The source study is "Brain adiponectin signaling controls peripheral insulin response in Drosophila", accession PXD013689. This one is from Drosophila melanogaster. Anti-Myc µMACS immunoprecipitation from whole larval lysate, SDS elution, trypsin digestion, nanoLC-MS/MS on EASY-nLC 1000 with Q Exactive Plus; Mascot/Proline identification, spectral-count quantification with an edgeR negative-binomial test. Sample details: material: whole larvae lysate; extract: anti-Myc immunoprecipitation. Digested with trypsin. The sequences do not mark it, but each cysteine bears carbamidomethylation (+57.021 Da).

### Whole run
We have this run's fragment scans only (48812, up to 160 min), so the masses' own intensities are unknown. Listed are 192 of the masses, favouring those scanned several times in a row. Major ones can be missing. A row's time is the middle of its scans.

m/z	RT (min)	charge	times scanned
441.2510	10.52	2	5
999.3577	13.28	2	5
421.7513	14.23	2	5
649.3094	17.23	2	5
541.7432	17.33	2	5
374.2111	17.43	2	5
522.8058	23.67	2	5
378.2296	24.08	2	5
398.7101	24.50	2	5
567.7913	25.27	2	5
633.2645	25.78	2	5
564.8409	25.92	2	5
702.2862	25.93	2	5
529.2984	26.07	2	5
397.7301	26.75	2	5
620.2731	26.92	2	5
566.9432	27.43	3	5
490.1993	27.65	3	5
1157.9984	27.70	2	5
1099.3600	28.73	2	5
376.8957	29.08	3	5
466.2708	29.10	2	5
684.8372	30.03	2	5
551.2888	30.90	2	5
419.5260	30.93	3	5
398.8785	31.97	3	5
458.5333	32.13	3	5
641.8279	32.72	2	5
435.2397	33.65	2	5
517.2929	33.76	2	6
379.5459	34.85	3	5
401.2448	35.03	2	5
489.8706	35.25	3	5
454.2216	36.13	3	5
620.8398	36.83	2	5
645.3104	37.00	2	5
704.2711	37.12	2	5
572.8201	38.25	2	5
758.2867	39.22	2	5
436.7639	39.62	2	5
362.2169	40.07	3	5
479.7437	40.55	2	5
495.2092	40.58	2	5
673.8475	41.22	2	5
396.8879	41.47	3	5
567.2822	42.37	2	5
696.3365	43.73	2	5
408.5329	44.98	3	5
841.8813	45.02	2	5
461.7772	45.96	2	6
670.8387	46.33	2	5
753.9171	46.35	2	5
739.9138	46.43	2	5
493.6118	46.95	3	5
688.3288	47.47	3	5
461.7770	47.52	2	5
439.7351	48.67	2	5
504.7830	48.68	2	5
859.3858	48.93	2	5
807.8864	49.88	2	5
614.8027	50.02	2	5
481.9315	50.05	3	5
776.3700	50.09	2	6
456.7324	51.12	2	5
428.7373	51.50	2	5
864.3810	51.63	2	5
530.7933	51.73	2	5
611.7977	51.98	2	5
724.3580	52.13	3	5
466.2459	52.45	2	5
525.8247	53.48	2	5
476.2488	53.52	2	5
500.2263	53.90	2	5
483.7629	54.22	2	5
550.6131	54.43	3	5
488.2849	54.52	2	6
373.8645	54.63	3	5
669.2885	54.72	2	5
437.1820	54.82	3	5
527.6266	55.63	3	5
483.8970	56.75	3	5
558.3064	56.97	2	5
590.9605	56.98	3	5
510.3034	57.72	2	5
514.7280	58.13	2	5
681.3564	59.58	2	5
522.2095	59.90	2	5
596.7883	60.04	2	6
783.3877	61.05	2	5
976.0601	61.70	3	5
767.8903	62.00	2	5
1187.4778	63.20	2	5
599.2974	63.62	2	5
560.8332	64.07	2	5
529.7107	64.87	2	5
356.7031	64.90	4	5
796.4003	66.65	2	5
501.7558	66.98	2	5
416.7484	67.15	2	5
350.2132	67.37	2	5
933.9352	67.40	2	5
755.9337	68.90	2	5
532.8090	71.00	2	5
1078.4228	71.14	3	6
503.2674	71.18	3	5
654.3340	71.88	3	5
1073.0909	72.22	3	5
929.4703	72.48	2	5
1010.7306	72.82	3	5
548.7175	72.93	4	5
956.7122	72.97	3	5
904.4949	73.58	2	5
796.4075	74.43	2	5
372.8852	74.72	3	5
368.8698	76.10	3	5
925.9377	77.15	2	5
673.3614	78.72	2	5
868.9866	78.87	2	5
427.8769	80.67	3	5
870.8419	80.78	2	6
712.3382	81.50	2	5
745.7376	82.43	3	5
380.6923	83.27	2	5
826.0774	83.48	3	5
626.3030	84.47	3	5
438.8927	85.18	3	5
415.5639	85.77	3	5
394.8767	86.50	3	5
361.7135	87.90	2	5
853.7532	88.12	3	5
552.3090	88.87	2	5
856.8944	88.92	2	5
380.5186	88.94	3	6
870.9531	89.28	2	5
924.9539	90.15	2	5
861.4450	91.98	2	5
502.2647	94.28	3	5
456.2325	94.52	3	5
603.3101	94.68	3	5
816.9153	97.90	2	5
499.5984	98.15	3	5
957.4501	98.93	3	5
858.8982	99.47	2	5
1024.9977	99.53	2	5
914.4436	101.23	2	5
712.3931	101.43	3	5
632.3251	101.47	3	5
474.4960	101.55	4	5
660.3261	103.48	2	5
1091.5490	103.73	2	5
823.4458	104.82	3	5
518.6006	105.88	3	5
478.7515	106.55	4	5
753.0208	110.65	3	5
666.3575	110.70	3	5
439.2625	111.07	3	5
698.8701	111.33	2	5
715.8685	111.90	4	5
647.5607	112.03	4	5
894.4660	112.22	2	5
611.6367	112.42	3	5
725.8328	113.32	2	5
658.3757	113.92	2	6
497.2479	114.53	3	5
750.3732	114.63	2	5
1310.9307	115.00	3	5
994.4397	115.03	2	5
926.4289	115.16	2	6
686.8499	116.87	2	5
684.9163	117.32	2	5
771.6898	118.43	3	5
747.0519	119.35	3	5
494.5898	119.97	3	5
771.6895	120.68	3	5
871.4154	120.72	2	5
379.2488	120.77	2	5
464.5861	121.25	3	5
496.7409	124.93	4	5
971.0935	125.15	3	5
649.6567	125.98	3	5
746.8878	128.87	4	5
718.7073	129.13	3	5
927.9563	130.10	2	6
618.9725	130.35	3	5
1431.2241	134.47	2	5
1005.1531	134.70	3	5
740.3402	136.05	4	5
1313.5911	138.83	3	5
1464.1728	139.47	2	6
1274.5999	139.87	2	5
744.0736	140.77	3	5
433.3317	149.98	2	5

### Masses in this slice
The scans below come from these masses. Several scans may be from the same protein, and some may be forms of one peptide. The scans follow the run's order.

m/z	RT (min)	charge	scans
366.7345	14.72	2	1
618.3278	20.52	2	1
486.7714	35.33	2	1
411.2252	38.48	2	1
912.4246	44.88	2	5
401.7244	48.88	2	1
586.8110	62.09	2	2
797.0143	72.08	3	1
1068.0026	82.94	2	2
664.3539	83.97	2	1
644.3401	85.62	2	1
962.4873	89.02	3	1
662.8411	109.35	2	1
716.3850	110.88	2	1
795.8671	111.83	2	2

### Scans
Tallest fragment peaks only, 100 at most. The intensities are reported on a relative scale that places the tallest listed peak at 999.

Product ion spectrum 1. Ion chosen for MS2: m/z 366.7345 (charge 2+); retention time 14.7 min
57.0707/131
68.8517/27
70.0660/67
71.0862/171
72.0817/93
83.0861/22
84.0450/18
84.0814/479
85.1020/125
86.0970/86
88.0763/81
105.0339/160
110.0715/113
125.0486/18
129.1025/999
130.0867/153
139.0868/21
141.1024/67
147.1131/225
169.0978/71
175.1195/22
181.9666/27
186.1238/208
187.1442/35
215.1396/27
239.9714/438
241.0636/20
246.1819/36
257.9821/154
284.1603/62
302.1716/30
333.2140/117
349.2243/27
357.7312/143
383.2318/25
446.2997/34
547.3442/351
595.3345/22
Proposed sequence: GKTLSVK - near certain, 99%
Source protein: Pyruvate carboxylase (Pcb, Q0E9E2)
Explained peaks: 72.0817: immonium V, 84.0814: immonium K-NH3, 86.0970: immonium L/I, 129.1025: y1-H2O, 130.0867: y1-NH3, 147.1131: y1, 169.0978: b2-NH3, 186.1238: b2, 215.1396: y4-NH3++, 246.1819: y2, 284.1603: int(TLS-H2O), 302.1716: int(TLS), 333.2140: y3, 357.7312: p-H2O++, 383.2318: b4-NH3, 446.2997: y4, 547.3442: y5

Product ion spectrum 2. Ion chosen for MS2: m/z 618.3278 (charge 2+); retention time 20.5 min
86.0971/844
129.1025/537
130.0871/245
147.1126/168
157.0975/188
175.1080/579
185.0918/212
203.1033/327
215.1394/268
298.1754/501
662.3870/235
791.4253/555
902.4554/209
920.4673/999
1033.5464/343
Proposed sequence: TTIEETSAQKK - near certain, 99%
Source protein: rRNA biogenesis protein RRP5 (Rrp5, Q9VC94)
Explained peaks: 86.0971: immonium L/I, 129.1025: y1-H2O, 130.0871: y1-NH3, 147.1126: y1, 175.1080: a2, 185.0918: b2-H2O, 203.1033: b2, 215.1394: int(TI), 298.1754: b3-H2O, 662.3870: y6, 791.4253: y7, 902.4554: y8-H2O, 920.4673: y8, 1033.5464: y9

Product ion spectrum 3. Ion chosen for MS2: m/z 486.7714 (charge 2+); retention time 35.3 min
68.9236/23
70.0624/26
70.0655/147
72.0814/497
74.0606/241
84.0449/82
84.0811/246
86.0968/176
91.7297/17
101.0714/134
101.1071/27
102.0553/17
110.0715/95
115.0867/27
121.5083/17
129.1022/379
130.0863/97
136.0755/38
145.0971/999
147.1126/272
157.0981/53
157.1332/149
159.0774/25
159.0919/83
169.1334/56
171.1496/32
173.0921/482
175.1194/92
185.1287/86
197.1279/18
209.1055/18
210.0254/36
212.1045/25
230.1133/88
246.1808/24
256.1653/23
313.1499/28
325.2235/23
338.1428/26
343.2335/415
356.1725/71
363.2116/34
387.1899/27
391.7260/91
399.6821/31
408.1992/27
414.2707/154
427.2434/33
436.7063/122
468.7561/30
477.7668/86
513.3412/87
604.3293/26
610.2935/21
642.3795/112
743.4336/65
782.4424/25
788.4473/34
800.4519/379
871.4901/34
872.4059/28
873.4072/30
Proposed sequence: TAGTEVAPVK - near certain, 99%
Source protein: rRNA biogenesis protein RRP5 (Rrp5, Q9VC94)
Explained peaks: 70.0655: immonium P, 72.0814: immonium V, 74.0606: a1, 84.0449: immonium E-H2O, 84.0811: immonium K-NH3, 101.1071: immonium K, 102.0553: immonium E, 129.1022: y1-H2O, 130.0863: y1-NH3, 145.0971: a2, 147.1126: y1, 159.0774: int(GT), 169.1334: int(PV-CO), 173.0921: b2, 197.1279: int(PV), 212.1045: b3-H2O, 230.1133: b3, 246.1808: y2, 313.1499: b4-H2O, 325.2235: y3-H2O, 343.2335: y3, 363.2116: y7-H2O++, 387.1899: int(GTEV), 391.7260: y8-H2O++, 414.2707: y4, 427.2434: y9-H2O++, 477.7668: p-H2O++, 513.3412: y5, 642.3795: y6, 743.4336: y7, 782.4424: y8-H2O, 800.4519: y8, 871.4901: y9

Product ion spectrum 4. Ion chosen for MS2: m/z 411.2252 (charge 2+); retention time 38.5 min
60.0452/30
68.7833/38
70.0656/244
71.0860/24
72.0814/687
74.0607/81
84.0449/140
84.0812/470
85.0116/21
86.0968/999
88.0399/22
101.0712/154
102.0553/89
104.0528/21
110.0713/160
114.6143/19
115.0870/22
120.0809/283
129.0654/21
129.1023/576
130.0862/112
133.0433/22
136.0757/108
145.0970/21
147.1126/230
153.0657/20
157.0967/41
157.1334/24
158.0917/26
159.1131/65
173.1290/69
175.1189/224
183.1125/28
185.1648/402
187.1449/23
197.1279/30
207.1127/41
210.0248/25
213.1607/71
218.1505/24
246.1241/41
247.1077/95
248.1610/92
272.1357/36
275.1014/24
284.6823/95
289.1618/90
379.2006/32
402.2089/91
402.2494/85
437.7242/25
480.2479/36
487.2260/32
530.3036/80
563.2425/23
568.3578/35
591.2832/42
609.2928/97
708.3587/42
Proposed sequence: LVETMTK - near certain, 99%
Source protein: General transcription factor IIF subunit 1 (TfIIFalpha, Q05913)
Explained peaks: 72.0814: immonium V, 74.0607: immonium T, 84.0449: immonium E-H2O, 84.0812: immonium K-NH3, 86.0968: immonium L/I, 102.0553: immonium E, 104.0528: immonium M, 129.1023: y1-H2O, 130.0862: y1-NH3, 147.1126: y1, 185.1648: a2, 213.1607: b2, 248.1610: y2, 379.2006: y3, 480.2479: y4, 591.2832: y5-H2O, 609.2928: y5, 708.3587: y6

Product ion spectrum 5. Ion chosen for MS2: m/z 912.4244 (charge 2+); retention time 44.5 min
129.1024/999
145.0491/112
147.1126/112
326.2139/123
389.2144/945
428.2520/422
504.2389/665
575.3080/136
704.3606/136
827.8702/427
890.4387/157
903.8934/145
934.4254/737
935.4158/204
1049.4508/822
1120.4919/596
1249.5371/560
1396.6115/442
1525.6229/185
Proposed sequence: LP(+15.99)GVSSFWEDDVNQSK - long shot, 35%
Source protein: rRNA biogenesis protein RRP5 (Rrp5, Q9VC94), if the peptide is right
Explained peaks: 129.1024: y1-H2O, 147.1126: y1, 575.3080: y5, 704.3606: b7, 890.4387: b8, 1120.4919: y9, 1249.5371: b11

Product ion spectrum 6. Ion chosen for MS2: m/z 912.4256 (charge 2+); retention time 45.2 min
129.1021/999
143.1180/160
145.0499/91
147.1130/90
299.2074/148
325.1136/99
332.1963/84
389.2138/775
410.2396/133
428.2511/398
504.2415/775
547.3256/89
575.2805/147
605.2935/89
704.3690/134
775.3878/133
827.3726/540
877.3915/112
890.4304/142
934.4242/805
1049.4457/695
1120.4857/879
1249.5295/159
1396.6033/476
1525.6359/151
Proposed sequence: LP(+15.99)GVSSFWEDDVNQSK - long shot, 35%
Source protein: rRNA biogenesis protein RRP5 (Rrp5, Q9VC94), if the peptide is right
Explained peaks: 129.1021: y1-H2O, 147.1130: y1, 704.3690: b7, 890.4304: b8, 934.4242: y8, 1120.4857: y9, 1249.5295: b11

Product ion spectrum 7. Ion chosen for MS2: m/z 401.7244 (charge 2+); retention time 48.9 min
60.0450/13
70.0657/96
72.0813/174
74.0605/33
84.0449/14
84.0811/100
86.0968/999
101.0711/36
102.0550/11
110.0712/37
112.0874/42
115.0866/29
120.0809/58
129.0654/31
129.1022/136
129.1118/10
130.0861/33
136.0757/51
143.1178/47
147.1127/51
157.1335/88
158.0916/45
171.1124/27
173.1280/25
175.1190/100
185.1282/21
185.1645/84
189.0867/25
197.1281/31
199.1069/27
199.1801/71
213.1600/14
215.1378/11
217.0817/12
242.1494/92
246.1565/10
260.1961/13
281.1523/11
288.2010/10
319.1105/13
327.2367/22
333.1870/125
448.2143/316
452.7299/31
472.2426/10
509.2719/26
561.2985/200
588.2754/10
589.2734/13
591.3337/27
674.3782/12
Proposed sequence: AGLIDSAR - near certain, 99%
Source protein: rRNA biogenesis protein RRP5 (Rrp5, Q9VC94)
Explained peaks: 60.0450: immonium S, 86.0968: immonium L/I, 101.0711: a2, 112.0874: immonium R-NH3, 129.0654: b2, 129.1118: immonium R, 143.1178: int(GL-CO), 158.0916: y1-NH3, 171.1124: int(GL), 175.1190: y1, 242.1494: b3, 246.1565: y2, 281.1523: y5++, 333.1870: y3, 448.2143: y4, 561.2985: y5, 674.3782: y6

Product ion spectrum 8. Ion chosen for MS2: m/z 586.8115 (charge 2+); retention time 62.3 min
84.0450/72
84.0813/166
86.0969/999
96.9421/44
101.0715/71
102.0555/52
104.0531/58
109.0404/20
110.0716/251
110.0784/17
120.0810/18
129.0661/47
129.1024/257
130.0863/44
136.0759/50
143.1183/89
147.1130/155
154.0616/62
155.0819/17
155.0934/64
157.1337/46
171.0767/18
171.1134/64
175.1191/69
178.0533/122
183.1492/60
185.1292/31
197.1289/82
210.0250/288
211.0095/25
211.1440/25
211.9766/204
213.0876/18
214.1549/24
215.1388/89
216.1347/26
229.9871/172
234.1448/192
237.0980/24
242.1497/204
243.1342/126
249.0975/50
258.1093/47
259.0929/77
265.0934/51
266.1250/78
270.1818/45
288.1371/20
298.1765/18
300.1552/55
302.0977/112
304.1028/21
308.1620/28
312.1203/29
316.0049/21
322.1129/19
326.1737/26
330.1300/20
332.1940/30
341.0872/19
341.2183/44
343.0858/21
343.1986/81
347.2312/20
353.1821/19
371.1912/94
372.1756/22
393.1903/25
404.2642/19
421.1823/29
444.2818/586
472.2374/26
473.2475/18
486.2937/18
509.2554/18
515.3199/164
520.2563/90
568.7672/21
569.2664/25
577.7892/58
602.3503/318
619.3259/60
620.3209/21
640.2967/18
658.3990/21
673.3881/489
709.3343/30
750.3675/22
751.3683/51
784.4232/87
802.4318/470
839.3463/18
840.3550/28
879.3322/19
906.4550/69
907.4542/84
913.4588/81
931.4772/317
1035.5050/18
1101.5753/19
Proposed sequence: AGLEEASAPISK - near certain, 99%
Source protein: rRNA biogenesis protein RRP5 (Rrp5, Q9VC94)
Explained peaks: 84.0450: immonium E-H2O, 84.0813: immonium K-NH3, 86.0969: immonium L/I, 101.0715: a2, 102.0555: immonium E, 129.0661: b2, 129.1024: y1-H2O, 130.0863: y1-NH3, 143.1183: int(GL-CO), 147.1130: y1, 171.1134: int(GL), 183.1492: int(PI-CO), 211.1440: int(PI), 214.1549: a3, 215.1388: int(LE-CO), 216.1347: y2-H2O, 234.1448: y2, 242.1497: b3, 243.1342: int(LE), 259.0929: int(EE), 298.1765: int(PIS), 300.1552: int(GLE), 312.1203: int(EEA-H2O), 330.1300: int(EEA), 343.1986: a4, 347.2312: y3, 353.1821: b4-H2O, 371.1912: b4, 372.1756: int(LEE), 444.2818: y4, 515.3199: y5, 602.3503: y6, 640.2967: b7-H2O, 673.3881: y7, 784.4232: y8-H2O, 802.4318: y8, 913.4588: y9-H2O, 931.4772: y9, 1101.5753: y11

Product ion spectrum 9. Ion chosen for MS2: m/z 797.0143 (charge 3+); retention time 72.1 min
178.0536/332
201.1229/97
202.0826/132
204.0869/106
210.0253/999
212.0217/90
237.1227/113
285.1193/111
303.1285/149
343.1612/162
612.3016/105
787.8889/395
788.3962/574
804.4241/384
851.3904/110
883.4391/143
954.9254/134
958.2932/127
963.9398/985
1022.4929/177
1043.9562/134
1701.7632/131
Proposed sequence: SNTCPQTDDEETKVSGSCFVK - very likely, 90%
Source protein: CG8661 protein (CG8661, E1UIH0)
Explained peaks: 202.0826: b2, 285.1193: b3-H2O, 303.1285: b3, 612.3016: y11-H2O++, 851.3904: y15++, 883.4391: y8, 954.9254: y17-H2O++, 963.9398: y17++, 1043.9562: y18++, 1701.7632: y15

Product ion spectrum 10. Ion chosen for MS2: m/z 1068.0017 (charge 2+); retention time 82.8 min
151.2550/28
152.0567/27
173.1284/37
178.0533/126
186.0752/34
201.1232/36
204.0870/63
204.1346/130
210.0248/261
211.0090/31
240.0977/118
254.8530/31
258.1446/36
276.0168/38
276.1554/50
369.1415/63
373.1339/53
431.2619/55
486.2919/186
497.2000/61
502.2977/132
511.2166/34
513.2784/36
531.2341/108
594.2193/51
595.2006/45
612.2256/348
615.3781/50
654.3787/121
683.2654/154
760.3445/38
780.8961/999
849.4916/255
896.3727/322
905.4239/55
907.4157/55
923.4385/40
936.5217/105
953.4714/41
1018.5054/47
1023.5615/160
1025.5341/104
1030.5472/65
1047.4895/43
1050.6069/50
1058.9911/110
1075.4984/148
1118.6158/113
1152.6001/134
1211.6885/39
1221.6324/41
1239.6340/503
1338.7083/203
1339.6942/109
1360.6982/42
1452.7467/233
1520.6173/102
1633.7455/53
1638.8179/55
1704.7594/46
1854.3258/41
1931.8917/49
Proposed sequence: (-17.03)-QQEQDANVSESSPHIANIGK - near certain, 99%
Source protein: F-actin-capping protein subunit beta (cpb, P48603)
Explained peaks: 204.1346: y2, 240.0977: b2, 369.1415: b3, 373.1339: int(EQD), 431.2619: y4, 497.2000: b4, 502.2977: y5, 594.2193: b5-H2O, 595.2006: b5-NH3, 612.2256: b5, 615.3781: y6, 683.2654: b6, 849.4916: y8, 896.3727: b8, 936.5217: y9, 1023.5615: y10, 1058.9911: p-H2O++, 1152.6001: y11, 1221.6324: y12-H2O, 1239.6340: y12, 1338.7083: y13, 1452.7467: y14, 1520.6173: b14, 1638.8179: y16, 1704.7594: b16, 1931.8917: b18

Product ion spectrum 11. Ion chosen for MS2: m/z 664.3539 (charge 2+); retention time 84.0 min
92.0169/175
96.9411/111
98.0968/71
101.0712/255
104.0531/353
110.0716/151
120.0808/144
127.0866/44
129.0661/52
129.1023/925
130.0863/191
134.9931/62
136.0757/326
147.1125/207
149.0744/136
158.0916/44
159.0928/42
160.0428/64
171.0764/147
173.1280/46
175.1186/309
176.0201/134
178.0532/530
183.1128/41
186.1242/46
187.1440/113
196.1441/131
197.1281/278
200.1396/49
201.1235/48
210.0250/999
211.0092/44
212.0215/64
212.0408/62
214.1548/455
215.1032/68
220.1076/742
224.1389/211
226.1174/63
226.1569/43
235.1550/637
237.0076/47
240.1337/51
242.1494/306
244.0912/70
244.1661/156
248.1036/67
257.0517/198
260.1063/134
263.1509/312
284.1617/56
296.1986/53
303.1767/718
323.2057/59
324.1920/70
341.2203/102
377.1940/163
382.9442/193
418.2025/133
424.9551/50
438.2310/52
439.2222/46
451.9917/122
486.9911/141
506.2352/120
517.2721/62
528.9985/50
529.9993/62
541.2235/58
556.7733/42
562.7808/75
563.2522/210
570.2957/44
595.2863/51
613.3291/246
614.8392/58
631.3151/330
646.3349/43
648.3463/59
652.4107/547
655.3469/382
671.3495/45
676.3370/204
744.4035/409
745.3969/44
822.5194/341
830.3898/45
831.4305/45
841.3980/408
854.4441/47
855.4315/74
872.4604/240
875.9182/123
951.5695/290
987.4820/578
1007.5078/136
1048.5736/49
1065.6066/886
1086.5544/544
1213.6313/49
Proposed sequence: QLVDQLNVDQR - near certain, 99%
Source protein: LD47550p (Dmel\CG1671, Q7JQT9)
Explained peaks: 101.0712: a1, 158.0916: y1-NH3, 175.1186: y1, 214.1548: a2, 224.1389: b2-H2O, 242.1494: b2, 303.1767: y2, 323.2057: b3-H2O, 324.1920: b3-NH3, 341.2203: b3, 418.2025: y3, 438.2310: b4-H2O, 439.2222: b4-NH3, 517.2721: y4, 631.3151: y5, 655.3469: p-H2O++, 744.4035: y6, 854.4441: y7-H2O, 855.4315: y7-NH3, 872.4604: y7, 987.4820: y8, 1007.5078: b9-H2O, 1086.5544: y9

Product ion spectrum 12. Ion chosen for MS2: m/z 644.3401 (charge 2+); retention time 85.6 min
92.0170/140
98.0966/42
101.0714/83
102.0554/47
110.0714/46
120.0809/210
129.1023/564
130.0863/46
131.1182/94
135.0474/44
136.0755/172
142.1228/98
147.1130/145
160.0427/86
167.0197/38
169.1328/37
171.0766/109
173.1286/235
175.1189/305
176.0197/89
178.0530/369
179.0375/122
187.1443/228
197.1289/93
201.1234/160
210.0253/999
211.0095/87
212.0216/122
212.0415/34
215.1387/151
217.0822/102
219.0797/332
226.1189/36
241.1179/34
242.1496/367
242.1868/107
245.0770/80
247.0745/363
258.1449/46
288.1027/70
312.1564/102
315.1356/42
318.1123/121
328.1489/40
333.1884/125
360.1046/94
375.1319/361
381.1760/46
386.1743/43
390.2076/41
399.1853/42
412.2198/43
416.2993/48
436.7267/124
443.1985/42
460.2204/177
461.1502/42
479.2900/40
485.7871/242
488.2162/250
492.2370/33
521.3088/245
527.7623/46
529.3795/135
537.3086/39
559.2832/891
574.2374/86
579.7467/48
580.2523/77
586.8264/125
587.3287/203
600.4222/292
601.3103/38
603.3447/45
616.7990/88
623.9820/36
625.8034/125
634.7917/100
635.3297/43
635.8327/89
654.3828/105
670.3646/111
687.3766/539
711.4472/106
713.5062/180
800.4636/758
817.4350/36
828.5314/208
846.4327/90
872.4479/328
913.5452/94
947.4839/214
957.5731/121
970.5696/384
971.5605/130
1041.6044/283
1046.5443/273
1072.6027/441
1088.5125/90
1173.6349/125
Proposed sequence: DMAGLLKPESAR - near certain, 99%
Source protein: Pyruvate carboxylase (Pcb, Q0E9E2)
Explained peaks: 102.0554: immonium E, 175.1189: y1, 219.0797: a2, 242.1496: int(AGL), 247.0745: b2, 318.1123: b3, 333.1884: y3, 375.1319: b4, 460.2204: a5, 485.7871: y9++, 488.2162: b5, 521.3088: y10++, 559.2832: y5, 586.8264: y11++, 635.3297: p-H2O++, 635.8327: p-NH3++, 687.3766: y6, 800.4636: y7, 913.5452: y8, 970.5696: y9, 1041.6044: y10

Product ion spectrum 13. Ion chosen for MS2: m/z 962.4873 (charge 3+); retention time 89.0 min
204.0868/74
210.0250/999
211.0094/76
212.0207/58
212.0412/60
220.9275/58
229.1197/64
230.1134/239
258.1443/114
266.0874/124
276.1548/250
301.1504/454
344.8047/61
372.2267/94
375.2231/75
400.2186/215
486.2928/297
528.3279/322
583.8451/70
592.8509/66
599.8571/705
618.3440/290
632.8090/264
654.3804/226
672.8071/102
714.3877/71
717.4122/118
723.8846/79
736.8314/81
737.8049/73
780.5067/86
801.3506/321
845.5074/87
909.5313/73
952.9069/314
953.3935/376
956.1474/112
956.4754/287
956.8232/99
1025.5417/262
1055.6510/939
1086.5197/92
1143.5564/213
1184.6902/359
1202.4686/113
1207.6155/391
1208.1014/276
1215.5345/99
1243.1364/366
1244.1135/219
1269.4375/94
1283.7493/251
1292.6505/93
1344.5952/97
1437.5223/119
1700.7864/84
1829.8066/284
Proposed sequence: TGAAVAKDQDEEEQEVEPIKVGSVVEK picked at isotope +1 - near certain, 99%
Source protein: rRNA biogenesis protein RRP5 (Rrp5, Q9VC94)
Explained peaks: 229.1197: int(EV), 230.1134: b3, 258.1443: y2-H2O, 276.1548: y2, 301.1504: b4, 372.2267: a5, 375.2231: y3, 400.2186: b5, 528.3279: y10++, 583.8451: y11-H2O++, 592.8509: y11++, 618.3440: y6, 672.8071: b13++, 714.3877: b8, 717.4122: y7, 736.8314: b14++, 801.3506: b15++, 845.5074: y8, 956.1474: p-H2O+++, 956.4754: p-NH3+++, 1055.6510: y10, 1086.5197: b11, 1143.5564: y20++, 1184.6902: y11, 1207.6155: y21++, 1215.5345: b12, 1243.1364: y22++, 1283.7493: y12, 1292.6505: y23++, 1344.5952: b13, 1700.7864: b16, 1829.8066: b17

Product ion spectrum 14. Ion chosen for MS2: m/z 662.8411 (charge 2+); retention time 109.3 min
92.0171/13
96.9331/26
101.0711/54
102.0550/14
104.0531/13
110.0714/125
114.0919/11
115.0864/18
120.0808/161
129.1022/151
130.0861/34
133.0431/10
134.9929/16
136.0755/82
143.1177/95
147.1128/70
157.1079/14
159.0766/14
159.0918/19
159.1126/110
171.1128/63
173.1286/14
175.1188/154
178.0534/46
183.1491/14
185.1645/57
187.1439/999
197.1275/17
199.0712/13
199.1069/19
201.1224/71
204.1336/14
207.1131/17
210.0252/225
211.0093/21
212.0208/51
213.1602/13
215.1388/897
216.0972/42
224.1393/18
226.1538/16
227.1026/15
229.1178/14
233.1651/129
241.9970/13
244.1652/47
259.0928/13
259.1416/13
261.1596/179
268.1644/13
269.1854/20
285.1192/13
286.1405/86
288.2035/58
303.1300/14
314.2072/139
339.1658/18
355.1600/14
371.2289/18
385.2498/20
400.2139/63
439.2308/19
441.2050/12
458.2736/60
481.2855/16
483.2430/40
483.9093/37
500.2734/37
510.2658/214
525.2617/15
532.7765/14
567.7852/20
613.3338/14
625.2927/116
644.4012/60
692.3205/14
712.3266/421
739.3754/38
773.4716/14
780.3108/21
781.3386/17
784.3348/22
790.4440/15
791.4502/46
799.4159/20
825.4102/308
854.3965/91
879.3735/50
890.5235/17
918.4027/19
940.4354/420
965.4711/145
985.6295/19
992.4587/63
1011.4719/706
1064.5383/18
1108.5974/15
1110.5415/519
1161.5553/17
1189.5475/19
Proposed sequence: TLVADISDAYTR - near certain, 99%
Source protein: rRNA biogenesis protein RRP5 (Rrp5, Q9VC94)
Explained peaks: 136.0755: immonium Y, 143.1177: int(VA-CO), 157.1079: y1-H2O, 171.1128: int(VA), 173.1286: int(IS-CO), 175.1188: y1, 185.1645: int(LV-CO), 187.1439: a2, 197.1275: b2-H2O, 201.1224: int(IS), 213.1602: int(LV), 215.1388: b2, 229.1178: int(DI), 259.1416: y2-NH3, 286.1405: int(VAD), 314.2072: b3, 439.2308: y3, 500.2734: b5, 510.2658: y4, 625.2927: y5, 712.3266: y6, 825.4102: y7, 940.4354: y8, 1011.4719: y9, 1110.5415: y10
Likely also present: RQPVEEDFSTHGFPSVR, charge 3, m/z 663.32; its peaks: 458.2736: y4, 481.2855: b4, 739.3754: b6, 799.4159: y7, 854.3965: b7, 1189.5475: b10

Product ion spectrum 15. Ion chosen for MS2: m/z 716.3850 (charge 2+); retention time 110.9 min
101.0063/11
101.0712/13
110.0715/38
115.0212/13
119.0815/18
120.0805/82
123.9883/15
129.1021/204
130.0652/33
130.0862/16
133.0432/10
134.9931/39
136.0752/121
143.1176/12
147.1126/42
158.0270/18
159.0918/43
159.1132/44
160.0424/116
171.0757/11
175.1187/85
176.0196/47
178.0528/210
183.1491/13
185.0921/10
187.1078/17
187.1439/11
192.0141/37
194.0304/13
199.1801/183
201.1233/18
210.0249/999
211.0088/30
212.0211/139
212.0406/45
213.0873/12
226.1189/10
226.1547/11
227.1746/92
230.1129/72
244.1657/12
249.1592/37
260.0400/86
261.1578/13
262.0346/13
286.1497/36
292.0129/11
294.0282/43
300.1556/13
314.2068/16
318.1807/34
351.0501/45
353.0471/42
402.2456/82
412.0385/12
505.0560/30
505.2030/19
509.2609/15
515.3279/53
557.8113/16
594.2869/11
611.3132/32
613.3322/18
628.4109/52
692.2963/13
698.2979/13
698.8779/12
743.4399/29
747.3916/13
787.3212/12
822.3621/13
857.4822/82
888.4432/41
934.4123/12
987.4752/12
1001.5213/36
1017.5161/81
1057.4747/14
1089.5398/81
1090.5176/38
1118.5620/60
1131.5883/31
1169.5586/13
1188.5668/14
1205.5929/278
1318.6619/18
Proposed sequence: ILSTCNDLINLR - near certain, 99%
Source protein: CG8661 protein (CG8661, E1UIH0)
Explained peaks: 133.0432: immonium C(cam), 175.1187: y1, 199.1801: a2, 227.1746: b2, 314.2068: b3, 402.2456: y3, 509.2609: y8++, 515.3279: y4, 628.4109: y5, 743.4399: y6, 787.3212: b7-NH3, 857.4822: y7, 1017.5161: y8, 1118.5620: y9, 1188.5668: y10-NH3, 1205.5929: y10

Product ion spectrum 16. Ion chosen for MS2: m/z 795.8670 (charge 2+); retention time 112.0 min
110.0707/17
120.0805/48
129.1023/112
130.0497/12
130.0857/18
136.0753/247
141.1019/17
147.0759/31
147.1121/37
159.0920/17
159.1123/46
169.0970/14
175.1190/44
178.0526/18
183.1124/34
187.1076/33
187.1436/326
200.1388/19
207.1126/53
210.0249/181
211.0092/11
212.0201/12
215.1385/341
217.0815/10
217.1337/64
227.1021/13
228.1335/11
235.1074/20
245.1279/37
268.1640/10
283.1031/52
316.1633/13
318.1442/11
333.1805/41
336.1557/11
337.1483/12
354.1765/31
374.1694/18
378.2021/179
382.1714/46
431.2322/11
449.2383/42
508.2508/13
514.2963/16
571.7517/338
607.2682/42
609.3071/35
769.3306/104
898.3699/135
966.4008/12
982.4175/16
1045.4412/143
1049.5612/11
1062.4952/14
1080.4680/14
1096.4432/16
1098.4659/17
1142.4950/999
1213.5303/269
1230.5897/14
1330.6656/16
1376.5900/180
Proposed sequence: TLYAPFECTTTMR - near certain, 99%
Source protein: Pyruvate carboxylase (Pcb, Q0E9E2)
Explained peaks: 120.0805: immonium F, 136.0753: immonium Y, 141.1019: int(AP-CO), 169.0970: int(AP), 175.1190: y1, 187.1436: a2, 207.1126: int(YA-CO), 215.1385: b2, 217.1337: int(PF-CO), 235.1074: int(YA), 245.1279: int(PF), 316.1633: int(APF), 374.1694: int(PFE), 378.2021: b3, 431.2322: b4-H2O, 449.2383: b4, 508.2508: y4, 571.7517: y9++, 607.2682: y10++, 609.3071: y5, 769.3306: y6, 898.3699: y7, 982.4175: b8, 1045.4412: y8, 1142.4950: y9, 1213.5303: y10, 1376.5900: y11

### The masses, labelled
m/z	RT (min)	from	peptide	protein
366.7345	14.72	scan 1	GKTLSVK	Pcb
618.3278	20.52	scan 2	TTIEETSAQKK	Rrp5
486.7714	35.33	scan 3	TAGTEVAPVK	Rrp5
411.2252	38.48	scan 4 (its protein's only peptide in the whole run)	LVETMTK	TfIIFalpha (rests on one peptide)
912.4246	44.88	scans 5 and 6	LP(+15.99)GVSSFWEDDVNQSK (only a guess)	Rrp5, if the peptide is right
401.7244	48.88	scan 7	AGLIDSAR	Rrp5
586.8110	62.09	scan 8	AGLEEASAPISK	Rrp5
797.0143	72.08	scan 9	SNTCPQTDDEETKVSGSCFVK	CG8661 protein (E1UIH0)
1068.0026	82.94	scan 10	(-17.03)-QQEQDANVSESSPHIANIGK	cpb
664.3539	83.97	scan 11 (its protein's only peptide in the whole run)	QLVDQLNVDQR	LD47550p (Q7JQT9) (rests on one peptide)
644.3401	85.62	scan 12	DMAGLLKPESAR	Pcb
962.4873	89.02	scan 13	TGAAVAKDQDEEEQEVEPIKVGSVVEK picked at isotope +1	Rrp5
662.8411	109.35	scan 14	TLVADISDAYTR	Rrp5
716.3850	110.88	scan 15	ILSTCNDLINLR	CG8661 protein (E1UIH0)
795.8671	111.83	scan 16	TLYAPFECTTTMR	Pcb

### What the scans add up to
- Scans 1, 12 and 16: 3 peptides of Pyruvate carboxylase (Pcb, Q0E9E2). These scans cover residues 761-772, 862-874 and 1073-1079 of its 1197 residues.
- Scans 2, 3, 7, 8, 13 and 14: 6 peptides of rRNA biogenesis protein RRP5 (Rrp5, Q9VC94). These scans cover residues 101-112, 334-360, 799-810, 980-989, 1004-1014 and 1368-1375 of its 1430 residues. Scans 5 and 6 may belong here too.
- Scans 9 and 15: 2 peptides of CG8661 protein (CG8661, E1UIH0). These scans cover residues 107-139 of its 198 residues.